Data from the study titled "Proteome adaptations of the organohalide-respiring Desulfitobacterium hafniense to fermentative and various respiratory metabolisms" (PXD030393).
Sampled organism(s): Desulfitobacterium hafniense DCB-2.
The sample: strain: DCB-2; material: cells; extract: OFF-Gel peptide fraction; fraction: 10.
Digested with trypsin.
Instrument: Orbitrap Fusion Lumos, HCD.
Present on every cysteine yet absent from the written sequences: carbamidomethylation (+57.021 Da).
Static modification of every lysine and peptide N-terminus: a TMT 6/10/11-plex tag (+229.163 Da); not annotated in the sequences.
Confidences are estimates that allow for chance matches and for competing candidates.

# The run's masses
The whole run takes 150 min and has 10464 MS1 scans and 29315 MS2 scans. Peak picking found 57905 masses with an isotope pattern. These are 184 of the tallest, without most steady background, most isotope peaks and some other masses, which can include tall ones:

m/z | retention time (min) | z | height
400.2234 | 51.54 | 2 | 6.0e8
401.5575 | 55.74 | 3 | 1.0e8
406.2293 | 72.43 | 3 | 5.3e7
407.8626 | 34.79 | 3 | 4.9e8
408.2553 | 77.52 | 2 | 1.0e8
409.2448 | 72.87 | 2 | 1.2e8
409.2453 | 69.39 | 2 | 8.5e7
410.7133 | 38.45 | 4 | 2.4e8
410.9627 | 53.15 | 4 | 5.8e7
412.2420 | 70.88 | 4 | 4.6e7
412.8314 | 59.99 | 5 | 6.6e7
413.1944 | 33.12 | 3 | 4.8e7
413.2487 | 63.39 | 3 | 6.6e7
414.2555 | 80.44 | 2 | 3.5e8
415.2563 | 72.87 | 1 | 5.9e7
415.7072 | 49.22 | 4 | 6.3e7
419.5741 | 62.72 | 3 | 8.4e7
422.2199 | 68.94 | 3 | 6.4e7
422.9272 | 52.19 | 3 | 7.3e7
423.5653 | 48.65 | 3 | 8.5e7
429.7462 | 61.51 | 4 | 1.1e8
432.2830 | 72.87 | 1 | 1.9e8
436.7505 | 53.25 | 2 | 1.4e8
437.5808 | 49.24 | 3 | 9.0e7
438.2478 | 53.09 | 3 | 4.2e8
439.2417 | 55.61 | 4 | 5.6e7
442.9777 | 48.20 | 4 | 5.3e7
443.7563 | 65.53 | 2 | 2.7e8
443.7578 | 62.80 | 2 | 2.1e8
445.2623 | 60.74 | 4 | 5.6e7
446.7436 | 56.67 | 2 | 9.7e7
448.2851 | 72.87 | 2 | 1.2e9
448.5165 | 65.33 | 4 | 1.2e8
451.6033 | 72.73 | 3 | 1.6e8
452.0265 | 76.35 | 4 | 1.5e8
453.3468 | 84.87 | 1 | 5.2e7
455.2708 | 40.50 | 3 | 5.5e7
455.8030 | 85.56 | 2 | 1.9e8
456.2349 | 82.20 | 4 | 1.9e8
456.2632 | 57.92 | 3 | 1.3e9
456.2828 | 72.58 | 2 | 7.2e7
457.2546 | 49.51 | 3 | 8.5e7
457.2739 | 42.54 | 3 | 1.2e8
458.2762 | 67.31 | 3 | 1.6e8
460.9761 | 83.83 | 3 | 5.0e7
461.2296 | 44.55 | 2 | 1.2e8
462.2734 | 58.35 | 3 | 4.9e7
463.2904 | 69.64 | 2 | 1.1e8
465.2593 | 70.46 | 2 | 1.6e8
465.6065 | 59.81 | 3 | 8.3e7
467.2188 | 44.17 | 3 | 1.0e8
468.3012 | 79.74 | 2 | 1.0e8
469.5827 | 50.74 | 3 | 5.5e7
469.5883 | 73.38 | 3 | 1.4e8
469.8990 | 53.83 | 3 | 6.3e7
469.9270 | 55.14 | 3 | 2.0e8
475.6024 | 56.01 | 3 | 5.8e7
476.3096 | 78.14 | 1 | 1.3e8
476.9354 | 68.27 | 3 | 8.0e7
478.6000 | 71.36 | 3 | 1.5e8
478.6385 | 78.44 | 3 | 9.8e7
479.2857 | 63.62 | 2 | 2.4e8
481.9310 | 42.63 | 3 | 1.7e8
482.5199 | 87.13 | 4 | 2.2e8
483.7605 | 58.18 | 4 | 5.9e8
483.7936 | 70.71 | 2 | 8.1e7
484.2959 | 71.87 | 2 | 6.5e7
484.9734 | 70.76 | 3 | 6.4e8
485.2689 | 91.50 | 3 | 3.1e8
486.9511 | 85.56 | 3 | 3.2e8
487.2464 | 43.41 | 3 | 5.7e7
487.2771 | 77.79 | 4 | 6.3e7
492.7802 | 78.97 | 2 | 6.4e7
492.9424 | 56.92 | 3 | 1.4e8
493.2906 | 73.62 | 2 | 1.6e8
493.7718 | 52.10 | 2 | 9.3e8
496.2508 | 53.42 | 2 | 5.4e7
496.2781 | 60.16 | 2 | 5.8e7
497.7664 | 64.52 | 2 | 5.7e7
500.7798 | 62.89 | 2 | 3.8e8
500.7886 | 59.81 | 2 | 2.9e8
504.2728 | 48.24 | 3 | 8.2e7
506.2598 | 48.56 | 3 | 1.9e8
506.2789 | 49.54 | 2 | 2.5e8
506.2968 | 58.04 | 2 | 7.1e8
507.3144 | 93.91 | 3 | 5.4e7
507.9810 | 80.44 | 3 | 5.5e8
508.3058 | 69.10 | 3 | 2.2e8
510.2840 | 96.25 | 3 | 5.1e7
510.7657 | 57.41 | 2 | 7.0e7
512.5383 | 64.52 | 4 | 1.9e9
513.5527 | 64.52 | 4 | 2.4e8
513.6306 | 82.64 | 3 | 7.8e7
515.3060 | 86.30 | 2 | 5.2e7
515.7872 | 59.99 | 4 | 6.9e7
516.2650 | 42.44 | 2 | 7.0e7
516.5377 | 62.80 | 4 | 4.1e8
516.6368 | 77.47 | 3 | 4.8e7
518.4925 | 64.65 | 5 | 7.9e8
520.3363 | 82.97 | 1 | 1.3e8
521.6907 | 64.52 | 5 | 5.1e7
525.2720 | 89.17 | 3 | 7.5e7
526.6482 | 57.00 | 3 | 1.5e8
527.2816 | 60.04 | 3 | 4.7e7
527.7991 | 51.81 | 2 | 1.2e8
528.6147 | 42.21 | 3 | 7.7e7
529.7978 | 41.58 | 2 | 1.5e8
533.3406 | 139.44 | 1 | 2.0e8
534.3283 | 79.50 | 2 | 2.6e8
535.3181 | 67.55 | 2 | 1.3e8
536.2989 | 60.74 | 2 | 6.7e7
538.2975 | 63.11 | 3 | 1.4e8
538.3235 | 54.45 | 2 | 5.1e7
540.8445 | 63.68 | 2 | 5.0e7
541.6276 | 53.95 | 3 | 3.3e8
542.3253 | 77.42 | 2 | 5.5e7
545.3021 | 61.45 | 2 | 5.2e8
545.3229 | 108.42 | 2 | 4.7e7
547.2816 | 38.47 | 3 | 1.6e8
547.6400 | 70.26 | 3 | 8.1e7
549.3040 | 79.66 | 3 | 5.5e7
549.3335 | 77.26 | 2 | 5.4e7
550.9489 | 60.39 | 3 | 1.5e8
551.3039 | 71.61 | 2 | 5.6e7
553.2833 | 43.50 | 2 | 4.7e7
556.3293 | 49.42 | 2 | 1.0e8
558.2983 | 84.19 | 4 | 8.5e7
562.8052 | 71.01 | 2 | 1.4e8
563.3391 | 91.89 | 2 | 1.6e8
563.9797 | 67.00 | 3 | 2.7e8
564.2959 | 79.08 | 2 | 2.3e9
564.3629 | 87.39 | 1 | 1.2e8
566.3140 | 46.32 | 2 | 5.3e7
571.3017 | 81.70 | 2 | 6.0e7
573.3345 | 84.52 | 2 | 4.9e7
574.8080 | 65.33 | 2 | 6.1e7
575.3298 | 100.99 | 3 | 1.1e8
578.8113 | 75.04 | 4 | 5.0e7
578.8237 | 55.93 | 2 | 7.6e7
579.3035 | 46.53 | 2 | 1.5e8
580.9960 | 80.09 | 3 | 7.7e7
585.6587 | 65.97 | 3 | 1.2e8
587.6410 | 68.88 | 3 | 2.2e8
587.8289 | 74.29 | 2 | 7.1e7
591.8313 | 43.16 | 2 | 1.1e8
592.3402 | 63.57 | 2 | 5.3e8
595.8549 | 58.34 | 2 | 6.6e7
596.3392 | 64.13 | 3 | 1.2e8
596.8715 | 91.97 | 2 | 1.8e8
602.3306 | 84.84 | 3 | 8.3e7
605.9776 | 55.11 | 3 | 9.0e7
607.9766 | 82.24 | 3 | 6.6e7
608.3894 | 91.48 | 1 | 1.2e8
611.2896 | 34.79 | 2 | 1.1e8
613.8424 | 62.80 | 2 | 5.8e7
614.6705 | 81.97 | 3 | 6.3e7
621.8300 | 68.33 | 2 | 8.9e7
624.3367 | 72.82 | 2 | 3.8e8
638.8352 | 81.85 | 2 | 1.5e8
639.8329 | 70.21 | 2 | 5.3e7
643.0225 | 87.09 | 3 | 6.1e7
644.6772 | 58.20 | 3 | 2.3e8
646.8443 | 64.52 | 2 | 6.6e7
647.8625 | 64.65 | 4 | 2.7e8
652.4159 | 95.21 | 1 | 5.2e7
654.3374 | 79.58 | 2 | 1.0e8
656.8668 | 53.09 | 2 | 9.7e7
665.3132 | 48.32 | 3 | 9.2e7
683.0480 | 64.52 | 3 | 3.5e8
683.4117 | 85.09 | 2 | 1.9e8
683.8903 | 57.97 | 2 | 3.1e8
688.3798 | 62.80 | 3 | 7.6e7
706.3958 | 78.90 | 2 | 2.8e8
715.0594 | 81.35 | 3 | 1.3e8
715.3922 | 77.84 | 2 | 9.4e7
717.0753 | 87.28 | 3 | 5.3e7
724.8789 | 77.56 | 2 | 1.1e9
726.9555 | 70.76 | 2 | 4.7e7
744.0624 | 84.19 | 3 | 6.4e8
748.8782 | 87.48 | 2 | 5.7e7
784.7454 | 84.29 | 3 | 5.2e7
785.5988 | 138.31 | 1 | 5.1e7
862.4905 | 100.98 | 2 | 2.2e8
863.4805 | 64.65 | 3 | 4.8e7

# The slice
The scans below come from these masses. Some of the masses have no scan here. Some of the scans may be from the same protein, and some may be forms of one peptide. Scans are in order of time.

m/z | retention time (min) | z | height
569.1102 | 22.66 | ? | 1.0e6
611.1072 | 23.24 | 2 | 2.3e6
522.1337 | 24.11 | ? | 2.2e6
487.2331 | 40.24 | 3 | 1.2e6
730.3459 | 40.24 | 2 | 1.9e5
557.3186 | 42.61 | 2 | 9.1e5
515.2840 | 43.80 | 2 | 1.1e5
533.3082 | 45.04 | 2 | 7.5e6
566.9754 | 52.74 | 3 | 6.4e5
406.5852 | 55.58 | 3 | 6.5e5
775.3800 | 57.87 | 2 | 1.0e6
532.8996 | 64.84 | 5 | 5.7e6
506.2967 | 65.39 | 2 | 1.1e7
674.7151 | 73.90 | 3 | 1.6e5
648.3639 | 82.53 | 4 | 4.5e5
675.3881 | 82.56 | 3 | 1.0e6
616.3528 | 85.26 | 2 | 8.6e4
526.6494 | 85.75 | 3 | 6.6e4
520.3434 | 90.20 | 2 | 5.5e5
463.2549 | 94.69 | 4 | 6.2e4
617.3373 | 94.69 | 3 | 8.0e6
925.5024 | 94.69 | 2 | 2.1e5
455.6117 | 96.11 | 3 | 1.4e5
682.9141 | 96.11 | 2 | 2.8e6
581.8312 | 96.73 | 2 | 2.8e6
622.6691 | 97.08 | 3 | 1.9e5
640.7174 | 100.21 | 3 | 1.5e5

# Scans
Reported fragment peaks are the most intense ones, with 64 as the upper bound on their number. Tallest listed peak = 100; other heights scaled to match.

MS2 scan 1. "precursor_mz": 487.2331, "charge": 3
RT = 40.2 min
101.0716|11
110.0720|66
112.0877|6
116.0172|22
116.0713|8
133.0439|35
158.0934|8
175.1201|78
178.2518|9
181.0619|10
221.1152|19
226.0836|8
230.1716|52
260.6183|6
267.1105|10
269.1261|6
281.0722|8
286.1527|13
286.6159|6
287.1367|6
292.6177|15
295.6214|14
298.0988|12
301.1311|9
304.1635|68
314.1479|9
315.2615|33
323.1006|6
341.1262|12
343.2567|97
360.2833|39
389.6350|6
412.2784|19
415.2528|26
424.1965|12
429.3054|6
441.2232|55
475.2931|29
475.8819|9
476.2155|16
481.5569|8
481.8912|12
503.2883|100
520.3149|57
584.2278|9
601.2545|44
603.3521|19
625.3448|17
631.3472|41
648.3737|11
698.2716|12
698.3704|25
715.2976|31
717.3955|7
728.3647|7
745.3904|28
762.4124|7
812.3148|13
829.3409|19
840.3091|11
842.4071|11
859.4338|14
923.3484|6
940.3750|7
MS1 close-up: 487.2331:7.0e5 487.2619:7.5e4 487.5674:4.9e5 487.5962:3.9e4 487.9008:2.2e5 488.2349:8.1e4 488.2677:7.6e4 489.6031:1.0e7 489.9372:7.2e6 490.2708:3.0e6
Matched peaks: 175.1201 [y1] | 304.1635 [y2] | 441.2232 [y3] | 221.1152 [y3²⁺] | 601.2545 [y4] | 301.1311 [y4²⁺] | 715.2976 [y5] | 829.3409 [y6] | 343.2567 [b1] | 503.2883 [b2] | 631.3472 [b3] | 745.3904 [b4] | 859.4338 [b5] | 158.0934 [y1-NH3] | 286.1527 [y2-H2O] | 287.1367 [y2-NH3] | 424.1965 [y3-NH3] | 584.2278 [y4-NH3] | 292.6177 [y4-NH3²⁺] | 698.2716 [y5-NH3] | 812.3148 [y6-NH3] | 940.3750 [y7-NH3] | 728.3647 [b4-NH3] | 842.4071 [b5-NH3] | 315.2615 [a1] | 475.2931 [a2] | 603.3521 [a3] | 717.3955 [a4] | 481.5569 [parent-NH3³⁺] | 267.1105 [internal-HE] | 298.0988 [internal-CH] | 101.0716 [immonium Q] | 110.0720 [immonium H] | 112.0877 [immonium R-NH3] | 133.0439 [immonium C(cam)] | 230.1716 [whole tag] | 481.8912 [parent-NH3³⁺+i]
Call: LCQNNCHER
Posterior probability: 99%
From: 4Fe-4S ferredoxin iron-sulfur binding domain protein (Dhaf_1530, B8FP57)

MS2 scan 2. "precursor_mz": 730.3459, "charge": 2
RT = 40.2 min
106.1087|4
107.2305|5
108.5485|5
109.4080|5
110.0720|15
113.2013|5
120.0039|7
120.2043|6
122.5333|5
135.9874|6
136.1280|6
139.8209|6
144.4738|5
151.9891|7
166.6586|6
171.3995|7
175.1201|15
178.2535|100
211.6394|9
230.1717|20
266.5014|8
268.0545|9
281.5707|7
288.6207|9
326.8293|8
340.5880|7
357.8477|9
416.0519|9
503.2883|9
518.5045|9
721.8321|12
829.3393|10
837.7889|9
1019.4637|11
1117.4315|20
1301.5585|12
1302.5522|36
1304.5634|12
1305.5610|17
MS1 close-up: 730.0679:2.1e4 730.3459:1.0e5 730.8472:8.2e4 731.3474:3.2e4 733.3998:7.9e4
Same neutral mass as scan 1, in a different charge state and at about the same time. Shared peaks include scan 1's b2, y1 and y6.
Matched peaks: 175.1201 [y1] | 829.3393 [y6] | 1117.4315 [y8] | 503.2883 [b2] | 1019.4637 [b6] | 721.8321 [parent-NH3²⁺] | 110.0720 [immonium H] | 230.1717 [whole tag]
Call: LCQNNCHER
Posterior probability: 98%
From: 4Fe-4S ferredoxin iron-sulfur binding domain protein (Dhaf_1530, B8FP57)

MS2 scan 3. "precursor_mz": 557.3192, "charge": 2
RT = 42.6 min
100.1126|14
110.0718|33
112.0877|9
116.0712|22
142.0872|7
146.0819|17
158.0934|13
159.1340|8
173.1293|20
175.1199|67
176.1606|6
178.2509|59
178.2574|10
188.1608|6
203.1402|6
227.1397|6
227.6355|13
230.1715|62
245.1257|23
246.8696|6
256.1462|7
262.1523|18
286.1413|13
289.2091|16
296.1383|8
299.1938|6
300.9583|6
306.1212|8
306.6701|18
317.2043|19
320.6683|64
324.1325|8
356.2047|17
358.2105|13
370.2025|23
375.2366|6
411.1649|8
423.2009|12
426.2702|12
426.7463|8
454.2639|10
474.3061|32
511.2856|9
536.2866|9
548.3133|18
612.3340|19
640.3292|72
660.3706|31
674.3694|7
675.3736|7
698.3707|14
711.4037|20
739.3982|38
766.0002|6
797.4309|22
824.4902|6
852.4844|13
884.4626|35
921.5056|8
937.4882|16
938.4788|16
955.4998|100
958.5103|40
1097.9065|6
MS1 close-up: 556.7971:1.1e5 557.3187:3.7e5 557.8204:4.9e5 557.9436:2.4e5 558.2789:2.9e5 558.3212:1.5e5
Matched peaks: 175.1199 [y1] | 262.1523 [y2] | 375.2366 [y3] | 474.3061 [y4] | 660.3706 [y6] | 797.4309 [y7] | 317.2043 [b1] | 454.2639 [b2] | 511.2856 [b3] | 640.3292 [b4] | 320.6683 [b4²⁺] | 739.3982 [b5] | 370.2025 [b5²⁺] | 852.4844 [b6] | 426.7463 [b6²⁺] | 158.0934 [y1-NH3] | 245.1257 [y2-NH3] | 358.2105 [y3-NH3] | 921.5056 [b7-H2O] | 289.2091 [a1] | 426.2702 [a2] | 612.3340 [a4] | 711.4037 [a5] | 824.4902 [a6] | 548.3133 [parent-H2O²⁺] | 286.1413 [internal-GEV] | 306.1212 [internal-HGE-H2O] | 324.1325 [internal-HGE] | 423.2009 [internal-HGEV] | 110.0718 [immonium H] | 112.0877 [immonium R-NH3] | 230.1715 [whole tag]
Call: SHGEVLSR
Posterior probability: 99%
From: ABC transporter related (Dhaf_2015, B8FRD7)

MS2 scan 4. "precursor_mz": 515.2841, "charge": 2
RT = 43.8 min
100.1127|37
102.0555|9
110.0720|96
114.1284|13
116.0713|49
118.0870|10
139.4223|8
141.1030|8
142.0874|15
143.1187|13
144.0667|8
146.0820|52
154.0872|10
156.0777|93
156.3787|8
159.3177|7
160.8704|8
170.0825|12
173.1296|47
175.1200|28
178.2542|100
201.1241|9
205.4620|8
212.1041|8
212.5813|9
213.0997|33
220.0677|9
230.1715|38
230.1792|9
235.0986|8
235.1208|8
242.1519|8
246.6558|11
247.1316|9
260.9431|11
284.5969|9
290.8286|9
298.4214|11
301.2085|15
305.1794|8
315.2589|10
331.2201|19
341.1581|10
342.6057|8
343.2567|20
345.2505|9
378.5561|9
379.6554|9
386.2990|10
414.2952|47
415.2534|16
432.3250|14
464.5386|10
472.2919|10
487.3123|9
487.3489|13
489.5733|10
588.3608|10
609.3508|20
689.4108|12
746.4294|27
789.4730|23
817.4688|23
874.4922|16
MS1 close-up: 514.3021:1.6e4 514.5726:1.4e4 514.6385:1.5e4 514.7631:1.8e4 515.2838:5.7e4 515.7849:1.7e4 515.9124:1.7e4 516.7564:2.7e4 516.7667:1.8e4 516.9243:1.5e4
Matched peaks: 156.0777 [y1] | 213.0997 [y2] | 341.1581 [y4] | 331.2201 [b1] | 487.3123 [b3] | 588.3608 [b4] | 689.4108 [b5] | 746.4294 [b6] | 817.4688 [b7] | 874.4922 [b8] | 789.4730 [a7] | 110.0720 [immonium H] | 230.1715 [whole tag]
Call: TVGTTGAGH
Posterior probability: 99%
From: Carboxyl-terminal protease (Dhaf_4427, B8FVN0)

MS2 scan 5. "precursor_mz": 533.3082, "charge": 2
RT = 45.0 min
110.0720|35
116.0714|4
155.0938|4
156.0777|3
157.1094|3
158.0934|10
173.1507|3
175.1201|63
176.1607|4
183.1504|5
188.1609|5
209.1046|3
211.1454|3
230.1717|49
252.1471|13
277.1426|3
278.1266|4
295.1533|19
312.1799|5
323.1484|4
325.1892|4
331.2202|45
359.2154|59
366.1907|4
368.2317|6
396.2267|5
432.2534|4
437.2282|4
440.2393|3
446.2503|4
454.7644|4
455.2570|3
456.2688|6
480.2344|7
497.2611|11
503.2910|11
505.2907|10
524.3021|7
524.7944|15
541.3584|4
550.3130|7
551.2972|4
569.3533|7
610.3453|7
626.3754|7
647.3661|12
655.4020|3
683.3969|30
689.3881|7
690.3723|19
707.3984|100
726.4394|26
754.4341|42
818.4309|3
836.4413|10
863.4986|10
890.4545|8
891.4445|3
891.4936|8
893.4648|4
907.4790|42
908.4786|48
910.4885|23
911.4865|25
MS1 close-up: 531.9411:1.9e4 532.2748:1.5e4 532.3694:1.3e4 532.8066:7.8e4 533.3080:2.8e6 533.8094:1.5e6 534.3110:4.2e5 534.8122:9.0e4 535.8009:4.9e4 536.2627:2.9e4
Matched peaks: 175.1201 [y1] | 312.1799 [y2] | 440.2393 [y4] | 497.2611 [y5] | 610.3453 [y6] | 707.3984 [y7] | 359.2154 [b1] | 456.2688 [b2] | 569.3533 [b3] | 626.3754 [b4] | 683.3969 [b5] | 754.4341 [b6] | 891.4936 [b7] | 446.2503 [b7²⁺] | 157.1094 [y1-H2O] | 158.0934 [y1-NH3] | 295.1533 [y2-NH3] | 366.1907 [y3-NH3] | 480.2344 [y5-NH3] | 690.3723 [y7-NH3] | 331.2202 [a1] | 541.3584 [a3] | 655.4020 [a5] | 726.4394 [a6] | 863.4986 [a7] | 524.3021 [parent-H2O²⁺] | 524.7944 [parent-NH3²⁺] | 183.1504 [internal-PL-CO] | 209.1046 [internal-AH] | 211.1454 [internal-PL] | 323.1484 [internal-GGAH] | 325.1892 [internal-PLGG] | 396.2267 [internal-PLGGA] | 110.0720 [immonium H] | 230.1717 [whole tag]
Call: EPLGGAHR
Posterior probability: 99%
From: Acetyl-coenzyme A carboxylase carboxyl transferase subunit alpha (accA, B8FTK8)

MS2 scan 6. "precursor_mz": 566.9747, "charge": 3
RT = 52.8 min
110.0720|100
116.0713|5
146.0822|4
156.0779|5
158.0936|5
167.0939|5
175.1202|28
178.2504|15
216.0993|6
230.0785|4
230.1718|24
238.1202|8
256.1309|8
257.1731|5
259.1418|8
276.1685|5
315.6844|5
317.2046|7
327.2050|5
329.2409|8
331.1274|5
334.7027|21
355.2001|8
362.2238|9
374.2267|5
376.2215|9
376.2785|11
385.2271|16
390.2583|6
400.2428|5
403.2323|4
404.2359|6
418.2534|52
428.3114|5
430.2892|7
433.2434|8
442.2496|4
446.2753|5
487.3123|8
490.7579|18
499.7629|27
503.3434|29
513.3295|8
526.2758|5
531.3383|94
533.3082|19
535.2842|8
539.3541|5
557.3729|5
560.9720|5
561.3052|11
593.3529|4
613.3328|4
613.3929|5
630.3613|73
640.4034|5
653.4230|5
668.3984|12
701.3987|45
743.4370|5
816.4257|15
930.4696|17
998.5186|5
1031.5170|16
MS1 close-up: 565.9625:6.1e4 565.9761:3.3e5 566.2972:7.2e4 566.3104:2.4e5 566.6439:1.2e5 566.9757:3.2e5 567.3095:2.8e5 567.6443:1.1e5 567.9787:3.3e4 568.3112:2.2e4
Matched peaks: 175.1202 [y1] | 276.1685 [y2] | 446.2753 [y4] | 533.3082 [y5] | 630.3613 [y6] | 315.6844 [y6²⁺] | 701.3987 [y7] | 816.4257 [y8] | 930.4696 [y9] | 1031.5170 [y10] | 317.2046 [b1] | 418.2534 [b2] | 531.3383 [b3] | 668.3984 [b4] | 334.7027 [b4²⁺] | 385.2271 [b5²⁺] | 442.2496 [b6²⁺] | 998.5186 [b7] | 499.7629 [b7²⁺] | 535.2842 [b8²⁺] | 158.0936 [y1-NH3] | 259.1418 [y2-NH3] | 613.3328 [y6-NH3] | 400.2428 [b2-H2O] | 513.3295 [b3-H2O] | 376.2215 [b5-H2O²⁺] | 433.2434 [b6-H2O²⁺] | 490.7579 [b7-H2O²⁺] | 526.2758 [b8-H2O²⁺] | 390.2583 [a2] | 503.3434 [a3] | 640.4034 [a4] | 560.9720 [parent-H2O³⁺] | 561.3052 [parent-NH3³⁺] | 216.0993 [internal-TN] | 230.0785 [internal-ND] | 238.1202 [internal-APS-H2O] | 256.1309 [internal-APS] | 331.1274 [internal-TND] | 355.2001 [internal-PSAV] | 110.0720 [immonium H] | 230.1718 [whole tag]
Call: STIHTNDAPSAVTR
Posterior probability: 99%
From: Type II secretion system protein E (Dhaf_3555, B8FQB2)

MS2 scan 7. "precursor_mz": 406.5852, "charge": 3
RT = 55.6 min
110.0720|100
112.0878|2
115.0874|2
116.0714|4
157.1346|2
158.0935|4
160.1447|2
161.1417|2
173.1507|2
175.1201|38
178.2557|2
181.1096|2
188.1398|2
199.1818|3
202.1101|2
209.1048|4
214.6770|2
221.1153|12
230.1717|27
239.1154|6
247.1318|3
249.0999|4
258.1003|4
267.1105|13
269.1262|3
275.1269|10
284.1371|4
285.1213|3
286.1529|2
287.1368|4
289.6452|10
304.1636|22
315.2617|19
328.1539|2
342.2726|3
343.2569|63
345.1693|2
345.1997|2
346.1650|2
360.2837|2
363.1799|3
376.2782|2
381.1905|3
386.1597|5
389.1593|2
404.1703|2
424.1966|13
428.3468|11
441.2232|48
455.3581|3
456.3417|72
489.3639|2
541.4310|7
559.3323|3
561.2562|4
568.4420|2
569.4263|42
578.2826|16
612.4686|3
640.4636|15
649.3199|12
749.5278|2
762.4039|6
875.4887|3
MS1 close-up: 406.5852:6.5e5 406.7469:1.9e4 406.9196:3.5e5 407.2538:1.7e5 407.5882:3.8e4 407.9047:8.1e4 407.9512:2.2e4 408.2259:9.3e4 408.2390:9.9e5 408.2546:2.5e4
Matched peaks: 175.1201 [y1] | 304.1636 [y2] | 441.2232 [y3] | 221.1153 [y3²⁺] | 578.2826 [y4] | 289.6452 [y4²⁺] | 649.3199 [y5] | 762.4039 [y6] | 875.4887 [y7] | 343.2569 [b1] | 456.3417 [b2] | 569.4263 [b3] | 640.4636 [b4] | 158.0935 [y1-NH3] | 286.1529 [y2-H2O] | 287.1368 [y2-NH3] | 424.1966 [y3-NH3] | 561.2562 [y4-NH3] | 315.2617 [a1] | 428.3468 [a2] | 541.4310 [a3] | 612.4686 [a4] | 181.1096 [internal-AH-CO] | 209.1048 [internal-AH] | 239.1154 [internal-HE-CO] | 247.1318 [internal-HH-CO] | 249.0999 [internal-HE-H2O] | 267.1105 [internal-HE] | 275.1269 [internal-HH] | 346.1650 [internal-AHH] | 386.1597 [internal-HHE-H2O] | 404.1703 [internal-HHE] | 110.0720 [immonium H] | 112.0878 [immonium R-NH3] | 230.1717 [whole tag]
Call: LILAHHER
Posterior probability: 99%
From: Metal dependent phosphohydrolase (Dhaf_4105, B8FTM2)

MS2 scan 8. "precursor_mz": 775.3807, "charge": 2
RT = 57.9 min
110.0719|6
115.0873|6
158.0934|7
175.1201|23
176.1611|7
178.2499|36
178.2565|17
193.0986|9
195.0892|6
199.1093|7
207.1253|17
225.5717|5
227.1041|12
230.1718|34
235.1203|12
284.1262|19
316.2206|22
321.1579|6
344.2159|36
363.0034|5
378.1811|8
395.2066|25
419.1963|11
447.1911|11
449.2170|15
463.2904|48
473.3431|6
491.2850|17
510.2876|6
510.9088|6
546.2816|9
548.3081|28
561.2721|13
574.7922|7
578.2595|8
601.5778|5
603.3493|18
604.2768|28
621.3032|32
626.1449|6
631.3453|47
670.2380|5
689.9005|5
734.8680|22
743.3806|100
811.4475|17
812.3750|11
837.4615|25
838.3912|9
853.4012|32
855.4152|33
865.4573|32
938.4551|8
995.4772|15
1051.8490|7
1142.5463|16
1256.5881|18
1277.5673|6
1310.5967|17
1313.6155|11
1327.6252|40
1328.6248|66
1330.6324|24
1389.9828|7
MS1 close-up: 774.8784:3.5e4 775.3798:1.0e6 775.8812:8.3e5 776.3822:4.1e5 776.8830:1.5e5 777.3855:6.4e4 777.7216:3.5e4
Matched peaks: 175.1201 [y1] | 395.2066 [y3] | 621.3032 [y5] | 855.4152 [y7] | 344.2159 [b1] | 491.2850 [b2] | 548.3081 [b3] | 158.0934 [y1-NH3] | 321.1579 [y2-NH3] | 378.1811 [y3-NH3] | 604.2768 [y5-NH3] | 838.3912 [y7-NH3] | 938.4551 [y8-CH4SO] | 995.4772 [y9-CH4SO] | 1142.5463 [y10-CH4SO] | 631.3453 [b4-CH4SO] | 865.4573 [b6-CH4SO] | 316.2206 [a1] | 463.2904 [a2] | 743.3806 [parent-CH4SO²⁺] | 284.1262 [internal-PEG] | 447.1911 [internal-PEGY] | 110.0719 [immonium H] | 230.1718 [whole tag]
Call: NFGM[+15.9949]PHPEGYR
Posterior probability: 99%
From: Acetyl-coenzyme A carboxylase carboxyl transferase subunit alpha (accA, B8FTK8)

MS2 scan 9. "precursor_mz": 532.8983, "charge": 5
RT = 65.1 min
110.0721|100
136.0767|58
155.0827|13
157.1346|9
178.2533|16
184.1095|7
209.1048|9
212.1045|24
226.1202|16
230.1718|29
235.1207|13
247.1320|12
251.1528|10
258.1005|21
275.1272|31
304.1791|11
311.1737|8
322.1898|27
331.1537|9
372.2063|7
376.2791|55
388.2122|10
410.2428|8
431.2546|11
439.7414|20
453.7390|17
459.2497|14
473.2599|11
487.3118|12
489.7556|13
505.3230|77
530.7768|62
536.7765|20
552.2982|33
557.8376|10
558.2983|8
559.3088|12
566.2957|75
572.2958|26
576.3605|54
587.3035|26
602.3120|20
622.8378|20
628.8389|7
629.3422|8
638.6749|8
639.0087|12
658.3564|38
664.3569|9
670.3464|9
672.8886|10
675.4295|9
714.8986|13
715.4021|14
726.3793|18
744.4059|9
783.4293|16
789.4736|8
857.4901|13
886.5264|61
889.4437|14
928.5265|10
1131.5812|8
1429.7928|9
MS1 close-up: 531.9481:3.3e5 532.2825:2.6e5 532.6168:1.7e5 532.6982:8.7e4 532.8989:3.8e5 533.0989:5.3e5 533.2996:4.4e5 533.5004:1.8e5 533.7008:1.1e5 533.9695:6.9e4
Matched peaks: no assignments
Call: not identified

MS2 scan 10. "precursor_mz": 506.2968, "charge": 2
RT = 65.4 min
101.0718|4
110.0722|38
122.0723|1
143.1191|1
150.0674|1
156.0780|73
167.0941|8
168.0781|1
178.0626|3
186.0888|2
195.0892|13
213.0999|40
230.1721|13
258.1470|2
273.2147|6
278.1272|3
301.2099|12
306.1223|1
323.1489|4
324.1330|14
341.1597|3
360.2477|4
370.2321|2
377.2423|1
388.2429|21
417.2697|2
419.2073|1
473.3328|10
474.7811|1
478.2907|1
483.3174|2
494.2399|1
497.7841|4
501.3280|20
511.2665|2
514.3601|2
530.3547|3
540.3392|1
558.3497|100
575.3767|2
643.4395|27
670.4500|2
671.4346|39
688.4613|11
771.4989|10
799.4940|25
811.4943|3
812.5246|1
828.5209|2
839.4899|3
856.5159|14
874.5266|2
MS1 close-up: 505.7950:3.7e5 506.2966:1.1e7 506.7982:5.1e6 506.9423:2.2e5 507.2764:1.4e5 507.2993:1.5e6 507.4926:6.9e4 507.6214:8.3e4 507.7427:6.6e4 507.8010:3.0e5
Matched peaks: 156.0780 [y1] | 213.0999 [y2] | 341.1597 [y3] | 511.2665 [y5] | 301.2099 [b1] | 388.2429 [b2] | 501.3280 [b3] | 558.3497 [b4] | 671.4346 [b5] | 799.4940 [b6] | 856.5159 [b7] | 195.0892 [y2-H2O] | 323.1489 [y3-H2O] | 324.1330 [y3-NH3] | 494.2399 [y5-NH3] | 370.2321 [b2-H2O] | 483.3174 [b3-H2O] | 540.3392 [b4-H2O] | 839.4899 [b7-NH3] | 273.2147 [a1] | 360.2477 [a2] | 473.3328 [a3] | 530.3547 [a4] | 643.4395 [a5] | 771.4989 [a6] | 828.5209 [a7] | 497.7841 [parent-NH3²⁺] | 186.0888 [internal-QG] | 258.1470 [internal-SLG] | 101.0718 [immonium Q] | 110.0722 [immonium H] | 230.1721 [whole tag]
Call: ASLGLQGH
Posterior probability: 99%
From: Type II secretion system protein E (Dhaf_3555, B8FQB2)

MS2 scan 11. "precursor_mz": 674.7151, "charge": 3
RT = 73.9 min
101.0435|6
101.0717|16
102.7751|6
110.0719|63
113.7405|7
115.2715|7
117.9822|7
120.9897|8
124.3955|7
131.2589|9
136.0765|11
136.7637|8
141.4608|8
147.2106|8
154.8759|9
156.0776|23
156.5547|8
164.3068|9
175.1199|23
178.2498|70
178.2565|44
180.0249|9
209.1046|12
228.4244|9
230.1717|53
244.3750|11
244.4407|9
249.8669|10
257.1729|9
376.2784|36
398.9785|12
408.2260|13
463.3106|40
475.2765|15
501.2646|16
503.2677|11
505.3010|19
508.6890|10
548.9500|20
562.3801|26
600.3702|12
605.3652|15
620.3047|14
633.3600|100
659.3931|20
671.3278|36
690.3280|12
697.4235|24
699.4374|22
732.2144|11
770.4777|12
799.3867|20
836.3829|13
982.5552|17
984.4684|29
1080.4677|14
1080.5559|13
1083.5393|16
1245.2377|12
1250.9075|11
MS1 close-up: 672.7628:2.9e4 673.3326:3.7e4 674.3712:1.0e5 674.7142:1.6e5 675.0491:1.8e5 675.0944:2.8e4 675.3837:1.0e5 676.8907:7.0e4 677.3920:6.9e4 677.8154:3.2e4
Matched peaks: 376.2784 [y1] | 463.3106 [y2] | 562.3801 [y3] | 699.4374 [y4] | 770.4777 [y5] | 982.5552 [y7] | 505.3010 [b3] | 633.3600 [b4] | 605.3652 [a4] | 408.2260 [internal-PPVN] | 620.3047 [internal-PPVNPD] | 101.0717 [immonium Q] | 110.0719 [immonium H] | 230.1717 [whole tag]
Call: FAGQPPVNPDAHVSK
Posterior probability: 99%
From: DUF1156 domain-containing protein (Dhaf_0638, B8FV57)

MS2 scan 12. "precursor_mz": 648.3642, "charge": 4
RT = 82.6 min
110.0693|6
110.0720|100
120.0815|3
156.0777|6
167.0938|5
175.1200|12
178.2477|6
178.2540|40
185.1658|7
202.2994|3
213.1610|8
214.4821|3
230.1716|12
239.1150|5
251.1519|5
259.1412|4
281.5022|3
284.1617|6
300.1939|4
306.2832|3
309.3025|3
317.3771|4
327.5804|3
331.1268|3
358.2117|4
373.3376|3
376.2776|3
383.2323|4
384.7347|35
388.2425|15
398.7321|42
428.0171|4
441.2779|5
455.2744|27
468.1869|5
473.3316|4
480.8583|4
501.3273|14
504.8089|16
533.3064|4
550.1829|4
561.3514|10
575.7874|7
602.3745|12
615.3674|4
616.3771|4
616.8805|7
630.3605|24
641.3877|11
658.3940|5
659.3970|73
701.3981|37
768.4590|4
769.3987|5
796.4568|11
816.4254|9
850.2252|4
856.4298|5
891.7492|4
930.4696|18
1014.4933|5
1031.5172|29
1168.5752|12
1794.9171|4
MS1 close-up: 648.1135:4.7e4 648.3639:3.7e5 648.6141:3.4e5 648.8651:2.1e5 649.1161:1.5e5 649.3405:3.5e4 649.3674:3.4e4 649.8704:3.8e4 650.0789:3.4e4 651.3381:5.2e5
Against scan 6, the neutral mass is about 891.53 Da heavier. Recurring here: scan 6's y1, y5, y6, y7, y8, y9 and y10.
Matched peaks: 175.1200 [y1] | 533.3064 [y5] | 630.3605 [y6] | 701.3981 [y7] | 816.4254 [y8] | 930.4696 [y9] | 1031.5172 [y10] | 1168.5752 [y11] | 388.2425 [b2] | 501.3273 [b3] | 602.3745 [b4] | 659.3970 [b5] | 796.4568 [b6] | 398.7321 [b6²⁺] | 455.2744 [b7²⁺] | 504.8089 [b8²⁺] | 561.3514 [b9²⁺] | 259.1412 [y2-NH3] | 358.2117 [y3-NH3] | 1014.4933 [y10-NH3] | 575.7874 [y11-H2O²⁺] | 641.3877 [b5-H2O] | 473.3316 [a3] | 768.4590 [a6] | 185.1658 [internal-LV-CO] | 213.1610 [internal-LV] | 239.1150 [internal-HT] | 251.1519 [internal-HL] | 300.1939 [internal-VLS] | 331.1268 [internal-TND] | 468.1869 [internal-HTND] | 110.0720 [immonium H] | 230.1716 [whole tag]
Call: SALTGHLVLSTIHTNDAPSAVTR
Posterior probability: 99%
From: Type II secretion system protein E (Dhaf_3555, B8FQB2)

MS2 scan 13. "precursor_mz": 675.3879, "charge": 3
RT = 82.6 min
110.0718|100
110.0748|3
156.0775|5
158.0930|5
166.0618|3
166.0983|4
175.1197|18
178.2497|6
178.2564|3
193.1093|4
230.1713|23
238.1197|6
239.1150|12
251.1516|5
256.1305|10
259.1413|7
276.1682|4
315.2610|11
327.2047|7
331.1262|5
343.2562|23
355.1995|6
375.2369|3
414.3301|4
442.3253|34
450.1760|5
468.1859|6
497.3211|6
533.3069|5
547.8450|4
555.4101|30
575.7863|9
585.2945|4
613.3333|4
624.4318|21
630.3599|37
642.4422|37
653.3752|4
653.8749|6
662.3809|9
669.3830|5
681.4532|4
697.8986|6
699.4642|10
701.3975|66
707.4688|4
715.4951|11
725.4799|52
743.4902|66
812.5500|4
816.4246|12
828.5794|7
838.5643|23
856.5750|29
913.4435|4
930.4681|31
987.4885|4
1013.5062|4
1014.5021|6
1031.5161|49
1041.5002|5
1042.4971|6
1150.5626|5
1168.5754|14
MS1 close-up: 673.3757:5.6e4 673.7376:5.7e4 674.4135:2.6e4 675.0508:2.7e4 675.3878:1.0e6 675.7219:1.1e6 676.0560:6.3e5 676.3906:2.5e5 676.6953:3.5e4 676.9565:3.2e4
Compared with scan 6, the neutral mass is about 325.24 Da heavier. Recurring here: that scan's y1, y2, y5, y6, y7, y8, y9 and y10. Shifted by that mass, divided by the ion's charge: scan 6's b1 to 642.4422 (b4 here), b2 to 743.4902 (b5 here), b3 to 856.5750 (b6 here), b4²⁺ to 497.3211 (b7²⁺ here), b5²⁺ to 547.8450 (b8²⁺ here).
Matched peaks: 175.1197 [y1] | 276.1682 [y2] | 375.2369 [y3] | 533.3069 [y5] | 630.3599 [y6] | 701.3975 [y7] | 816.4246 [y8] | 930.4681 [y9] | 1031.5161 [y10] | 1168.5754 [y11] | 343.2562 [b1] | 442.3253 [b2] | 555.4101 [b3] | 642.4422 [b4] | 743.4902 [b5] | 856.5750 [b6] | 497.3211 [b7²⁺] | 547.8450 [b8²⁺] | 662.3809 [b10²⁺] | 697.8986 [b11²⁺] | 158.0930 [y1-NH3] | 259.1413 [y2-NH3] | 613.3333 [y6-NH3] | 913.4435 [y9-NH3] | 1013.5062 [y10-H2O] | 1150.5626 [y11-H2O] | 575.7863 [y11-H2O²⁺] | 624.4318 [b4-H2O] | 725.4799 [b5-H2O] | 838.5643 [b6-H2O] | 653.3752 [b10-H2O²⁺] | 315.2610 [a1] | 414.3301 [a2] | 715.4951 [a5] | 828.5794 [a6] | 669.3830 [parent-H2O³⁺] | 238.1197 [internal-APS-H2O] | 239.1150 [internal-HT] | 251.1516 [internal-IH] | 256.1305 [internal-APS] | 331.1262 [internal-TND] | 355.1995 [internal-PSAV] | 468.1859 [internal-HTND] | 110.0718 [immonium H] | 230.1713 [whole tag]
Call: LVLSTIHTNDAPSAVTR
Posterior probability: 99%
From: Type II secretion system protein E (Dhaf_3555, B8FQB2)

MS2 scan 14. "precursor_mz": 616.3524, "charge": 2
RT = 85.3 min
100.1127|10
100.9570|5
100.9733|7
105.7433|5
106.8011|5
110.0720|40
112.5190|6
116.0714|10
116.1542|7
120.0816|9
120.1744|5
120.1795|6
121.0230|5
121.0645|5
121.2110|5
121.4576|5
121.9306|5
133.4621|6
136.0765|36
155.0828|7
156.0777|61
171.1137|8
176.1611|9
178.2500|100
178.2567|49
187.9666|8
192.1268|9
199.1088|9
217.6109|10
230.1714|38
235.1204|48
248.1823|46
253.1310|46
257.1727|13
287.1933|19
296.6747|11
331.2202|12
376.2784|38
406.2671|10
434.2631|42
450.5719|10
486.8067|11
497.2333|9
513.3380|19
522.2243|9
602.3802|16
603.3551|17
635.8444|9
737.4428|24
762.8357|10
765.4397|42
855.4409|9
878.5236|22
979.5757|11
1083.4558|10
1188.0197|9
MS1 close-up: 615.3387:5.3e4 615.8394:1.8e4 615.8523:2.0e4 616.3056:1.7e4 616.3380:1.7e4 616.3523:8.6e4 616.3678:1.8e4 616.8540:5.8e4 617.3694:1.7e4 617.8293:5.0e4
Matched peaks: 156.0777 [y1] | 253.1310 [y2] | 331.2202 [b1] | 602.3802 [b4] | 765.4397 [b5] | 878.5236 [b6] | 979.5757 [b7] | 235.1204 [y2-H2O] | 737.4428 [a5] | 110.0720 [immonium H] | 136.0765 [immonium Y] | 230.1714 [whole tag]
Call: TLTGYLTPH
Posterior probability: 99%
From: ABC transporter related (Dhaf_2015, B8FRD7)

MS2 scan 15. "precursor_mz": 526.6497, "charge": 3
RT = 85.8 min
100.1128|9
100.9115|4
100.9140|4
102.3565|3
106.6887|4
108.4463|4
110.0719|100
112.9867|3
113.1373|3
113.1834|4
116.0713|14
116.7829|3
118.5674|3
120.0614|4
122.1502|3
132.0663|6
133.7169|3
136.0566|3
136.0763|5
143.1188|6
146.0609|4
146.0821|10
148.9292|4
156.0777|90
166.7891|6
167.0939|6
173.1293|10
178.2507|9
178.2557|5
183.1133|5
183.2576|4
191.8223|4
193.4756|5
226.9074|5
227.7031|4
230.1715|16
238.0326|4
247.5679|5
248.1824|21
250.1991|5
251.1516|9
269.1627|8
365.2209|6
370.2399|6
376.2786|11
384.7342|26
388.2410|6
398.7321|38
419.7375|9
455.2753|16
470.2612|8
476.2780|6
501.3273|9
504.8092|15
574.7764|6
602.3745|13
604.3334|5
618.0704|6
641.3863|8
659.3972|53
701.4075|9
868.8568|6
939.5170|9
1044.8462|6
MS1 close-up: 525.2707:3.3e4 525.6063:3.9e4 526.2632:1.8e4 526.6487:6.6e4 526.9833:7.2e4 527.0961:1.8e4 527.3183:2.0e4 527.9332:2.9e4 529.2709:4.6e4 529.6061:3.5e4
Against scan 12, the neutral mass is about 1012.50 Da lighter. Shared peaks include scan 12's b2, b3, b4, b5, b6²⁺, b7²⁺ and b8²⁺. Shifted by that mass: that scan's y11 to 156.0777 (y1 here).
Matched peaks: 156.0777 [y1] | 269.1627 [y2] | 388.2410 [b2] | 501.3273 [b3] | 602.3745 [b4] | 659.3972 [b5] | 398.7321 [b6²⁺] | 455.2753 [b7²⁺] | 504.8092 [b8²⁺] | 251.1516 [y2-H2O] | 641.3863 [b5-H2O] | 110.0719 [immonium H] | 230.1715 [whole tag]
Call: SALTGHLVLSTIH
Posterior probability: 99%
From: Type II secretion system protein E (Dhaf_3555, B8FQB2)

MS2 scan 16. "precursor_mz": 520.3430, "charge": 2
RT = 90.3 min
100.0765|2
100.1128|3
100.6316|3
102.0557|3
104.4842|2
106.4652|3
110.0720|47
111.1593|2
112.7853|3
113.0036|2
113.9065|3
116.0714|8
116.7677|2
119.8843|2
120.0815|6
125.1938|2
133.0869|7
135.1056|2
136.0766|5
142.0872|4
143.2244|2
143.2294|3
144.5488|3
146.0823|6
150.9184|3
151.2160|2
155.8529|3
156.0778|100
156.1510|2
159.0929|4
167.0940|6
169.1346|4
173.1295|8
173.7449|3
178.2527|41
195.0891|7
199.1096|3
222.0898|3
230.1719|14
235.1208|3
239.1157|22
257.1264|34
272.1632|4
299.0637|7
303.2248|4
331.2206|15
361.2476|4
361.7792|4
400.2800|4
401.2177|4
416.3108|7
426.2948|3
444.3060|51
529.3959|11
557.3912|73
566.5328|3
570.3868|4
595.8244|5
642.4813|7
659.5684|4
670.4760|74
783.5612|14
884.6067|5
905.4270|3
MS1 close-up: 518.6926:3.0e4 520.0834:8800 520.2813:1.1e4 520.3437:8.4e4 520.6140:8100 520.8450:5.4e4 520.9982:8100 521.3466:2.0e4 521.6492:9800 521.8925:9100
Matched peaks: 156.0778 [y1] | 257.1264 [y2] | 331.2206 [b1] | 444.3060 [b2] | 557.3912 [b3] | 670.4760 [b4] | 783.5612 [b5] | 884.6067 [b6] | 239.1157 [y2-H2O] | 426.2948 [b2-H2O] | 303.2248 [a1] | 416.3108 [a2] | 529.3959 [a3] | 642.4813 [a4] | 110.0720 [immonium H] | 230.1719 [whole tag]
Call: TILIITH
Posterior probability: 75%
Not ruled out: TIILITH (confidence 10%); TIIIITH (confidence 10%)
From: ABC transporter related (Dhaf_2657, B8FW71)

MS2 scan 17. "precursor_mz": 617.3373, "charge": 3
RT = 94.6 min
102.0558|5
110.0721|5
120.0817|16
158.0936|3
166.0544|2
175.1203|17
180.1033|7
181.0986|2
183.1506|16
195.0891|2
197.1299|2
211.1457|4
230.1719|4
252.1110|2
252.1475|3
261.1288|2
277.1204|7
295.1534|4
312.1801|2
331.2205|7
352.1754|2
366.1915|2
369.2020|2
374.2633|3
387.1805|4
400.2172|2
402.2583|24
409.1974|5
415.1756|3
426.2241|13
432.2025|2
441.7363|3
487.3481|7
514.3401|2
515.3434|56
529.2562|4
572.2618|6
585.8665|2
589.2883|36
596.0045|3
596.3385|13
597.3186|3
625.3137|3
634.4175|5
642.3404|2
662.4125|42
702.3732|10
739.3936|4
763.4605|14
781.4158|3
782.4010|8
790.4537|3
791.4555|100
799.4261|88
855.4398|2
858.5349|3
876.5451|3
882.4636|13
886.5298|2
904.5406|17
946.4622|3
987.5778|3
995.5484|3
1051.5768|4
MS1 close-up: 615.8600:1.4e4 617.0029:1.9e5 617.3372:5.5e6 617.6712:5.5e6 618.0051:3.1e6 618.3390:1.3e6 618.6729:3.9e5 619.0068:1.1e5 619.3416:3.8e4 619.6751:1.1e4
Matched peaks: 175.1203 [y1] | 312.1801 [y2] | 369.2020 [y3] | 426.2241 [y4] | 589.2883 [y5] | 702.3732 [y6] | 799.4261 [y7] | 400.2172 [y7²⁺] | 946.4622 [y8] | 331.2205 [b1] | 402.2583 [b2] | 515.3434 [b3] | 662.4125 [b4] | 791.4555 [b5] | 904.5406 [b6] | 1051.5768 [b7] | 158.0936 [y1-NH3] | 295.1534 [y2-NH3] | 352.1754 [y3-NH3] | 409.1974 [y4-NH3] | 572.2618 [y5-NH3] | 782.4010 [y7-NH3] | 882.4636 [y8-CH4SO] | 995.5484 [y9-CH4SO] | 886.5298 [b6-H2O] | 987.5778 [b7-CH4SO] | 374.2633 [a2] | 487.3481 [a3] | 634.4175 [a4] | 763.4605 [a5] | 876.5451 [a6] | 596.0045 [parent-CH4SO³⁺] | 183.1506 [internal-PI-CO] | 195.0891 [internal-GH] | 211.1457 [internal-PI] | 252.1110 [internal-GGH] | 261.1288 [internal-IM[+15.9949]] | 277.1204 [internal-FE] | 415.1756 [internal-YGGH] | 625.3137 [internal-PIYGGH] | 102.0558 [immonium E] | 110.0721 [immonium H] | 120.0817 [immonium F] | 230.1719 [whole tag]
Call: TAIFEIM[+15.9949]PIYGGHR
Posterior probability: 99%
From: Type II secretion system protein E (Dhaf_3555, B8FQB2)

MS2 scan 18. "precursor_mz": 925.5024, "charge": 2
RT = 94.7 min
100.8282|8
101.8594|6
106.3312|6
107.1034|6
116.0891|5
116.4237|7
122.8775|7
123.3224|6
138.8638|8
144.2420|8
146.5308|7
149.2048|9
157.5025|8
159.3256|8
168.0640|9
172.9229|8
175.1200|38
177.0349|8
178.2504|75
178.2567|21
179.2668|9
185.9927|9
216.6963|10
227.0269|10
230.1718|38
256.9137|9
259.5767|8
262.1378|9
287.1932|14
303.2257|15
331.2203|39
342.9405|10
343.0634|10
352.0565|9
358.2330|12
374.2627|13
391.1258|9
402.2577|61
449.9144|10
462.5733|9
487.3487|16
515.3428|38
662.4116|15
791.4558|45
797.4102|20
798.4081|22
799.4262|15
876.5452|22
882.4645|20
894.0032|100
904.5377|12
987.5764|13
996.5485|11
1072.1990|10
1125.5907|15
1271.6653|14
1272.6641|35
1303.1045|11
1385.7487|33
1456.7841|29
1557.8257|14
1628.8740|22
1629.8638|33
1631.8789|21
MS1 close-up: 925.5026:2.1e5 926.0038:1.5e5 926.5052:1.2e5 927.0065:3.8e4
The same neutral mass as scan 17, in a different charge state and at about the same time. Shared peaks include that scan's b1, b2, b3, b4, b5, b6, y1 and y7.
Matched peaks: 175.1200 [y1] | 799.4262 [y7] | 331.2203 [b1] | 402.2577 [b2] | 515.3428 [b3] | 662.4116 [b4] | 791.4558 [b5] | 904.5377 [b6] | 882.4645 [y8-CH4SO] | 1271.6653 [y11-CH4SO] | 987.5764 [b7-CH4SO] | 303.2257 [a1] | 374.2627 [a2] | 487.3487 [a3] | 876.5452 [a6] | 230.1718 [whole tag]
Call: TAIFEIM[+15.9949]PIYGGHR
Posterior probability: 99%
From: Type II secretion system protein E (Dhaf_3555, B8FQB2)

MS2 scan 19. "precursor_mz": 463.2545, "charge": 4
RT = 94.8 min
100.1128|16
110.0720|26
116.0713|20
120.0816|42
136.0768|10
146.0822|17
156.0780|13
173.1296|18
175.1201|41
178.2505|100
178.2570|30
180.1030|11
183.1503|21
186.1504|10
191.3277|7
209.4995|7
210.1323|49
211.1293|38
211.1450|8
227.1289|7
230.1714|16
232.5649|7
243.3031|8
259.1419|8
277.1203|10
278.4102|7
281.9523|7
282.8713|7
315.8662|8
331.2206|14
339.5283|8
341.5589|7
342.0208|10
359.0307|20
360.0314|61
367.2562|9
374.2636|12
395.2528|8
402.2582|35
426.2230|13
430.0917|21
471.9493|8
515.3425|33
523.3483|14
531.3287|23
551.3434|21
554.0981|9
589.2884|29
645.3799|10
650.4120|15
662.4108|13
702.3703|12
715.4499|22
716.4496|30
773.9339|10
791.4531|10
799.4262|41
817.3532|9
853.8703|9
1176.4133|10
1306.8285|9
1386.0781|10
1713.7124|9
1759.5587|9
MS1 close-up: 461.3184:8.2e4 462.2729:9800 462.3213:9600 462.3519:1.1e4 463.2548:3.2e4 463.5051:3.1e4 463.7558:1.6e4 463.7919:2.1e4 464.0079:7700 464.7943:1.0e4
Same neutral mass as scan 17, at another charge and at about the same time. Recurring here: scan 17's b3, b4, b5, y1, y4, y5, y6 and y7.
Matched peaks: 175.1201 [y1] | 426.2230 [y4] | 589.2884 [y5] | 702.3703 [y6] | 799.4262 [y7] | 331.2206 [b1] | 402.2582 [b2] | 515.3425 [b3] | 662.4108 [b4] | 791.4531 [b5] | 374.2636 [a2] | 110.0720 [immonium H] | 120.0816 [immonium F] | 136.0768 [immonium Y] | 230.1714 [whole tag]
Call: TAIFEIM[+15.9949]PIYGGHR
Posterior probability: 99%
From: Type II secretion system protein E (Dhaf_3555, B8FQB2)

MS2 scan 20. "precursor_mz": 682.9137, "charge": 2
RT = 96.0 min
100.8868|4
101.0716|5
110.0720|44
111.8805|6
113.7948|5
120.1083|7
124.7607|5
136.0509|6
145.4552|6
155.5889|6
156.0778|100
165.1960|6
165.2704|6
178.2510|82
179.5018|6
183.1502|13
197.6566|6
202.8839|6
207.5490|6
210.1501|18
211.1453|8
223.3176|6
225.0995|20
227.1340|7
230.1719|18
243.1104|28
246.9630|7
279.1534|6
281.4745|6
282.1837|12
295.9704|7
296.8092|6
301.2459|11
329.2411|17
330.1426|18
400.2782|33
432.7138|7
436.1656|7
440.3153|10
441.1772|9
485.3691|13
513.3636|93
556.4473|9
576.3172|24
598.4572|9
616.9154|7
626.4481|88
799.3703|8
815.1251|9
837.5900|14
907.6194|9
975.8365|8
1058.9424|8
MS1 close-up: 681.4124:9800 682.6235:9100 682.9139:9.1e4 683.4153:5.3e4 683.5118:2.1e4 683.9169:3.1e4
Matched peaks: 156.0778 [y1] | 243.1104 [y2] | 330.1426 [y3] | 329.2411 [b1] | 400.2782 [b2] | 513.3636 [b3] | 626.4481 [b4] | 907.6194 [b7] | 225.0995 [y2-H2O] | 441.1772 [y4-NH3] | 301.2459 [a1] | 485.3691 [a3] | 598.4572 [a4] | 183.1502 [internal-IP-CO] | 211.1453 [internal-IP] | 282.1837 [internal-PIA] | 101.0716 [immonium Q] | 110.0720 [immonium H] | 230.1719 [whole tag]
Call: VALIPIAQSSH
Posterior probability: 99%
From: SAF domain protein (Dhaf_3274, B8G2E2)

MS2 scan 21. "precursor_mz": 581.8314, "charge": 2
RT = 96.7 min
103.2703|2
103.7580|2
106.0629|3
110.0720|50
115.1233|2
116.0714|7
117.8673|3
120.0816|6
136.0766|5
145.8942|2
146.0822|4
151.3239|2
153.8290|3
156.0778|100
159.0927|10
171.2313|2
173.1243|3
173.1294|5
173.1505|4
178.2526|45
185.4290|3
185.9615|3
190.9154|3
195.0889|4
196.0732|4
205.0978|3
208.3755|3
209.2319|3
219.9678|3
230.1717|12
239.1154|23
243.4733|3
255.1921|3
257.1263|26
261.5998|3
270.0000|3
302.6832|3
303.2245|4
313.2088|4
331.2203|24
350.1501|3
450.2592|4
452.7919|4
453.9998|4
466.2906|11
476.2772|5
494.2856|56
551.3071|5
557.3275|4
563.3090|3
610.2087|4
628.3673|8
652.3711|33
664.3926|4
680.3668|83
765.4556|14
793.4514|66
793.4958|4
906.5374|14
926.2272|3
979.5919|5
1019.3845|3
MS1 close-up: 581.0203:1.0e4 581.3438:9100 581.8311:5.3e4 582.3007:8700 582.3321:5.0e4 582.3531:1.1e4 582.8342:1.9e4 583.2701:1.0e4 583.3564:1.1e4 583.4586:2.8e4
Matched peaks: 156.0778 [y1] | 257.1263 [y2] | 331.2203 [b1] | 494.2856 [b2] | 680.3668 [b3] | 793.4514 [b4] | 906.5374 [b5] | 239.1154 [y2-H2O] | 476.2772 [b2-H2O] | 303.2245 [a1] | 466.2906 [a2] | 652.3711 [a3] | 765.4556 [a4] | 350.1501 [internal-YW] | 110.0720 [immonium H] | 136.0766 [immonium Y] | 159.0927 [immonium W] | 230.1717 [whole tag]
Call: TYWLLTH
Posterior probability: 98%
From: Carboxyl-terminal protease (Dhaf_4427, B8FVN0)

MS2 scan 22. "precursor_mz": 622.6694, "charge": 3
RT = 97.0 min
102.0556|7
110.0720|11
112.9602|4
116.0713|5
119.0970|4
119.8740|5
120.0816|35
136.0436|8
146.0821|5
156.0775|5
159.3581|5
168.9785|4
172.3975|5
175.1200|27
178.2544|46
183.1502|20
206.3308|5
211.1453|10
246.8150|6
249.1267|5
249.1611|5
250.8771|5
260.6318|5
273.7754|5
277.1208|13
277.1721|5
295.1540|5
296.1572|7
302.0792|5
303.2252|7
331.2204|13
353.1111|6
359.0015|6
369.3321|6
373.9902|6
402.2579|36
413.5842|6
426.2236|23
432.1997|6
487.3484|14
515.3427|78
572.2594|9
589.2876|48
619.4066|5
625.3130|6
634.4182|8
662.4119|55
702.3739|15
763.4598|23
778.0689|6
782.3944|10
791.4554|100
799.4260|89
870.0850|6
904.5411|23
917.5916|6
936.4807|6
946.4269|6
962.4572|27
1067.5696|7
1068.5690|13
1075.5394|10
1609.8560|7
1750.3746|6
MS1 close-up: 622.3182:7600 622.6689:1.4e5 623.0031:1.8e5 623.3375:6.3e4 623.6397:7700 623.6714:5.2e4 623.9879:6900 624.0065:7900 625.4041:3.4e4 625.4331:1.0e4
Against scan 18, the neutral mass is about 16.00 Da heavier. The peaks in common include that scan's b1, b2, b3, b4, b5, b6, y1 and y7.
Matched peaks: 175.1200 [y1] | 426.2236 [y4] | 589.2876 [y5] | 702.3739 [y6] | 799.4260 [y7] | 962.4572 [y8] | 1075.5394 [y9] | 331.2204 [b1] | 402.2579 [b2] | 515.3427 [b3] | 662.4119 [b4] | 791.4554 [b5] | 904.5411 [b6] | 1067.5696 [b7] | 295.1540 [y2-NH3] | 572.2594 [y5-NH3] | 782.3944 [y7-NH3] | 303.2252 [a1] | 487.3484 [a3] | 634.4182 [a4] | 763.4598 [a5] | 183.1502 [internal-PI-CO] | 211.1453 [internal-PI] | 249.1267 [internal-FE-CO] | 277.1208 [internal-FE] | 625.3130 [internal-PIYGGH] | 102.0556 [immonium E] | 110.0720 [immonium H] | 120.0816 [immonium F]
Call: TAIFEIM[+31.9898]PIYGGHR
Posterior probability: 90%
From: Type II secretion system protein E (Dhaf_3555, B8FQB2)

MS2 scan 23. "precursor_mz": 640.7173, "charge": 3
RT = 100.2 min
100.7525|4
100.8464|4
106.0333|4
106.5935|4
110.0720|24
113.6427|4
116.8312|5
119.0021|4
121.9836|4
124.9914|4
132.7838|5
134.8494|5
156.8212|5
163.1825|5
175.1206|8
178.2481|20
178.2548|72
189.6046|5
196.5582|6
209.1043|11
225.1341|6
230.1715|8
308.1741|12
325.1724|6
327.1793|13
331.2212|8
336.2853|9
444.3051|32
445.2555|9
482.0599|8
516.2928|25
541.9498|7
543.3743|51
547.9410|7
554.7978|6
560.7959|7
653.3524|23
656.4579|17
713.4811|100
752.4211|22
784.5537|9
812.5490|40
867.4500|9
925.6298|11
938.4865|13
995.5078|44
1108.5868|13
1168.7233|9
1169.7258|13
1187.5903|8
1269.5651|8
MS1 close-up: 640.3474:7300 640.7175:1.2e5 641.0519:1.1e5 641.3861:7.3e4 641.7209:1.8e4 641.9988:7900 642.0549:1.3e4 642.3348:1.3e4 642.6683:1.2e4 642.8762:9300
Matched peaks: 175.1206 [y1] | 445.2555 [y4] | 516.2928 [y5] | 653.3524 [y6] | 327.1793 [y6²⁺] | 752.4211 [y7] | 867.4500 [y8] | 938.4865 [y9] | 995.5078 [y10] | 1108.5868 [y11] | 554.7978 [y11²⁺] | 331.2212 [b1] | 444.3051 [b2] | 543.3743 [b3] | 656.4579 [b4] | 713.4811 [b5] | 812.5490 [b6] | 925.6298 [b7] | 1168.7233 [b10] | 784.5537 [a6] | 209.1043 [internal-HA] | 308.1741 [internal-VHA] | 110.0720 [immonium H] | 230.1715 [whole tag] | 1169.7258 [b10+i]
Call: TLVLGVIGADVHAVGNR
Posterior probability: 99%
From: Glutamate mutase sigma subunit (glmS, Q24SG7)

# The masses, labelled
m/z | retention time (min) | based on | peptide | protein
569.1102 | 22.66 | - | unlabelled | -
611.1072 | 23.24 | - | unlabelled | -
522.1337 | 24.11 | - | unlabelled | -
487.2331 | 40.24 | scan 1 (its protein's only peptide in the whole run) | LCQNNCHER | 4Fe-4S ferredoxin iron-sulfur binding domain protein (B8FP57) (rests on one peptide)
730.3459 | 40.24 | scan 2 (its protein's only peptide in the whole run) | LCQNNCHER | 4Fe-4S ferredoxin iron-sulfur binding domain protein (B8FP57) (rests on one peptide)
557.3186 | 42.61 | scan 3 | SHGEVLSR | ABC transporter related (B8FRD7)
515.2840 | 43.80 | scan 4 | TVGTTGAGH | Carboxyl-terminal protease (B8FVN0)
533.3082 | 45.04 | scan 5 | EPLGGAHR | accA
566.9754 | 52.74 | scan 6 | STIHTNDAPSAVTR | Type II secretion system protein E (B8FQB2)
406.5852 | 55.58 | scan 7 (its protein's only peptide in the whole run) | LILAHHER | Metal dependent phosphohydrolase (B8FTM2) (rests on one peptide)
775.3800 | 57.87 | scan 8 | NFGM[+15.9949]PHPEGYR | accA
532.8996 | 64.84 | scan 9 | unlabelled | -
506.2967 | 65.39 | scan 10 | ASLGLQGH | Type II secretion system protein E (B8FQB2)
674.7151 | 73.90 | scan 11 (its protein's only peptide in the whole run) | FAGQPPVNPDAHVSK | DUF1156 domain-containing protein (B8FV57) (rests on one peptide)
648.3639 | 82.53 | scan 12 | SALTGHLVLSTIHTNDAPSAVTR | Type II secretion system protein E (B8FQB2)
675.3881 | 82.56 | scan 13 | LVLSTIHTNDAPSAVTR | Type II secretion system protein E (B8FQB2)
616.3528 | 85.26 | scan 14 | TLTGYLTPH | ABC transporter related (B8FRD7)
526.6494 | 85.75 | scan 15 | SALTGHLVLSTIH | Type II secretion system protein E (B8FQB2)
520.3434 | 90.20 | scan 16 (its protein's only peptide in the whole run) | TILIITH (I or L uncertain) | ABC transporter related (B8FW71) (rests on one peptide)
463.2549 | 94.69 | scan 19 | TAIFEIM[+15.9949]PIYGGHR | Type II secretion system protein E (B8FQB2)
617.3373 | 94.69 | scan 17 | TAIFEIM[+15.9949]PIYGGHR | Type II secretion system protein E (B8FQB2)
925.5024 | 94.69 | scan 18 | TAIFEIM[+15.9949]PIYGGHR | Type II secretion system protein E (B8FQB2)
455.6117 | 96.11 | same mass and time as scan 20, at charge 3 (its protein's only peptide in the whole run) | VALIPIAQSSH | SAF domain protein (B8G2E2) (rests on one peptide)
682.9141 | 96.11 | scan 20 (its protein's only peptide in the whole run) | VALIPIAQSSH | SAF domain protein (B8G2E2) (rests on one peptide)
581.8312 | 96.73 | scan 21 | TYWLLTH | Carboxyl-terminal protease (B8FVN0)
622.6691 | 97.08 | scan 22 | TAIFEIM[+31.9898]PIYGGHR | Type II secretion system protein E (B8FQB2)
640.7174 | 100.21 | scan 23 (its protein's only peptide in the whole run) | TLVLGVIGADVHAVGNR | glmS (rests on one peptide)

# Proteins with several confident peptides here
- Scans 3 and 14: 2 peptides of ABC transporter related (Dhaf_2015, B8FRD7). These scans cover residues 49-57 and 165-172 of its 631 residues.
- Scans 4 and 21: 2 peptides of Carboxyl-terminal protease (Dhaf_4427, B8FVN0). These scans cover residues 523-529 and 546-554 of its 554 residues.
- Scans 5 and 8: 2 peptides of Acetyl-coenzyme A carboxylase carboxyl transferase subunit alpha (accA, B8FTK8). These scans cover residues 127-137 and 266-273 of its 319 residues.
- Scans 6, 10, 12, 13, 15, 17, 18, 19 and 22: 6 peptides of Type II secretion system protein E (Dhaf_3555, B8FQB2). These scans cover residues 305-312, 415-437 and 510-523 of its 573 residues.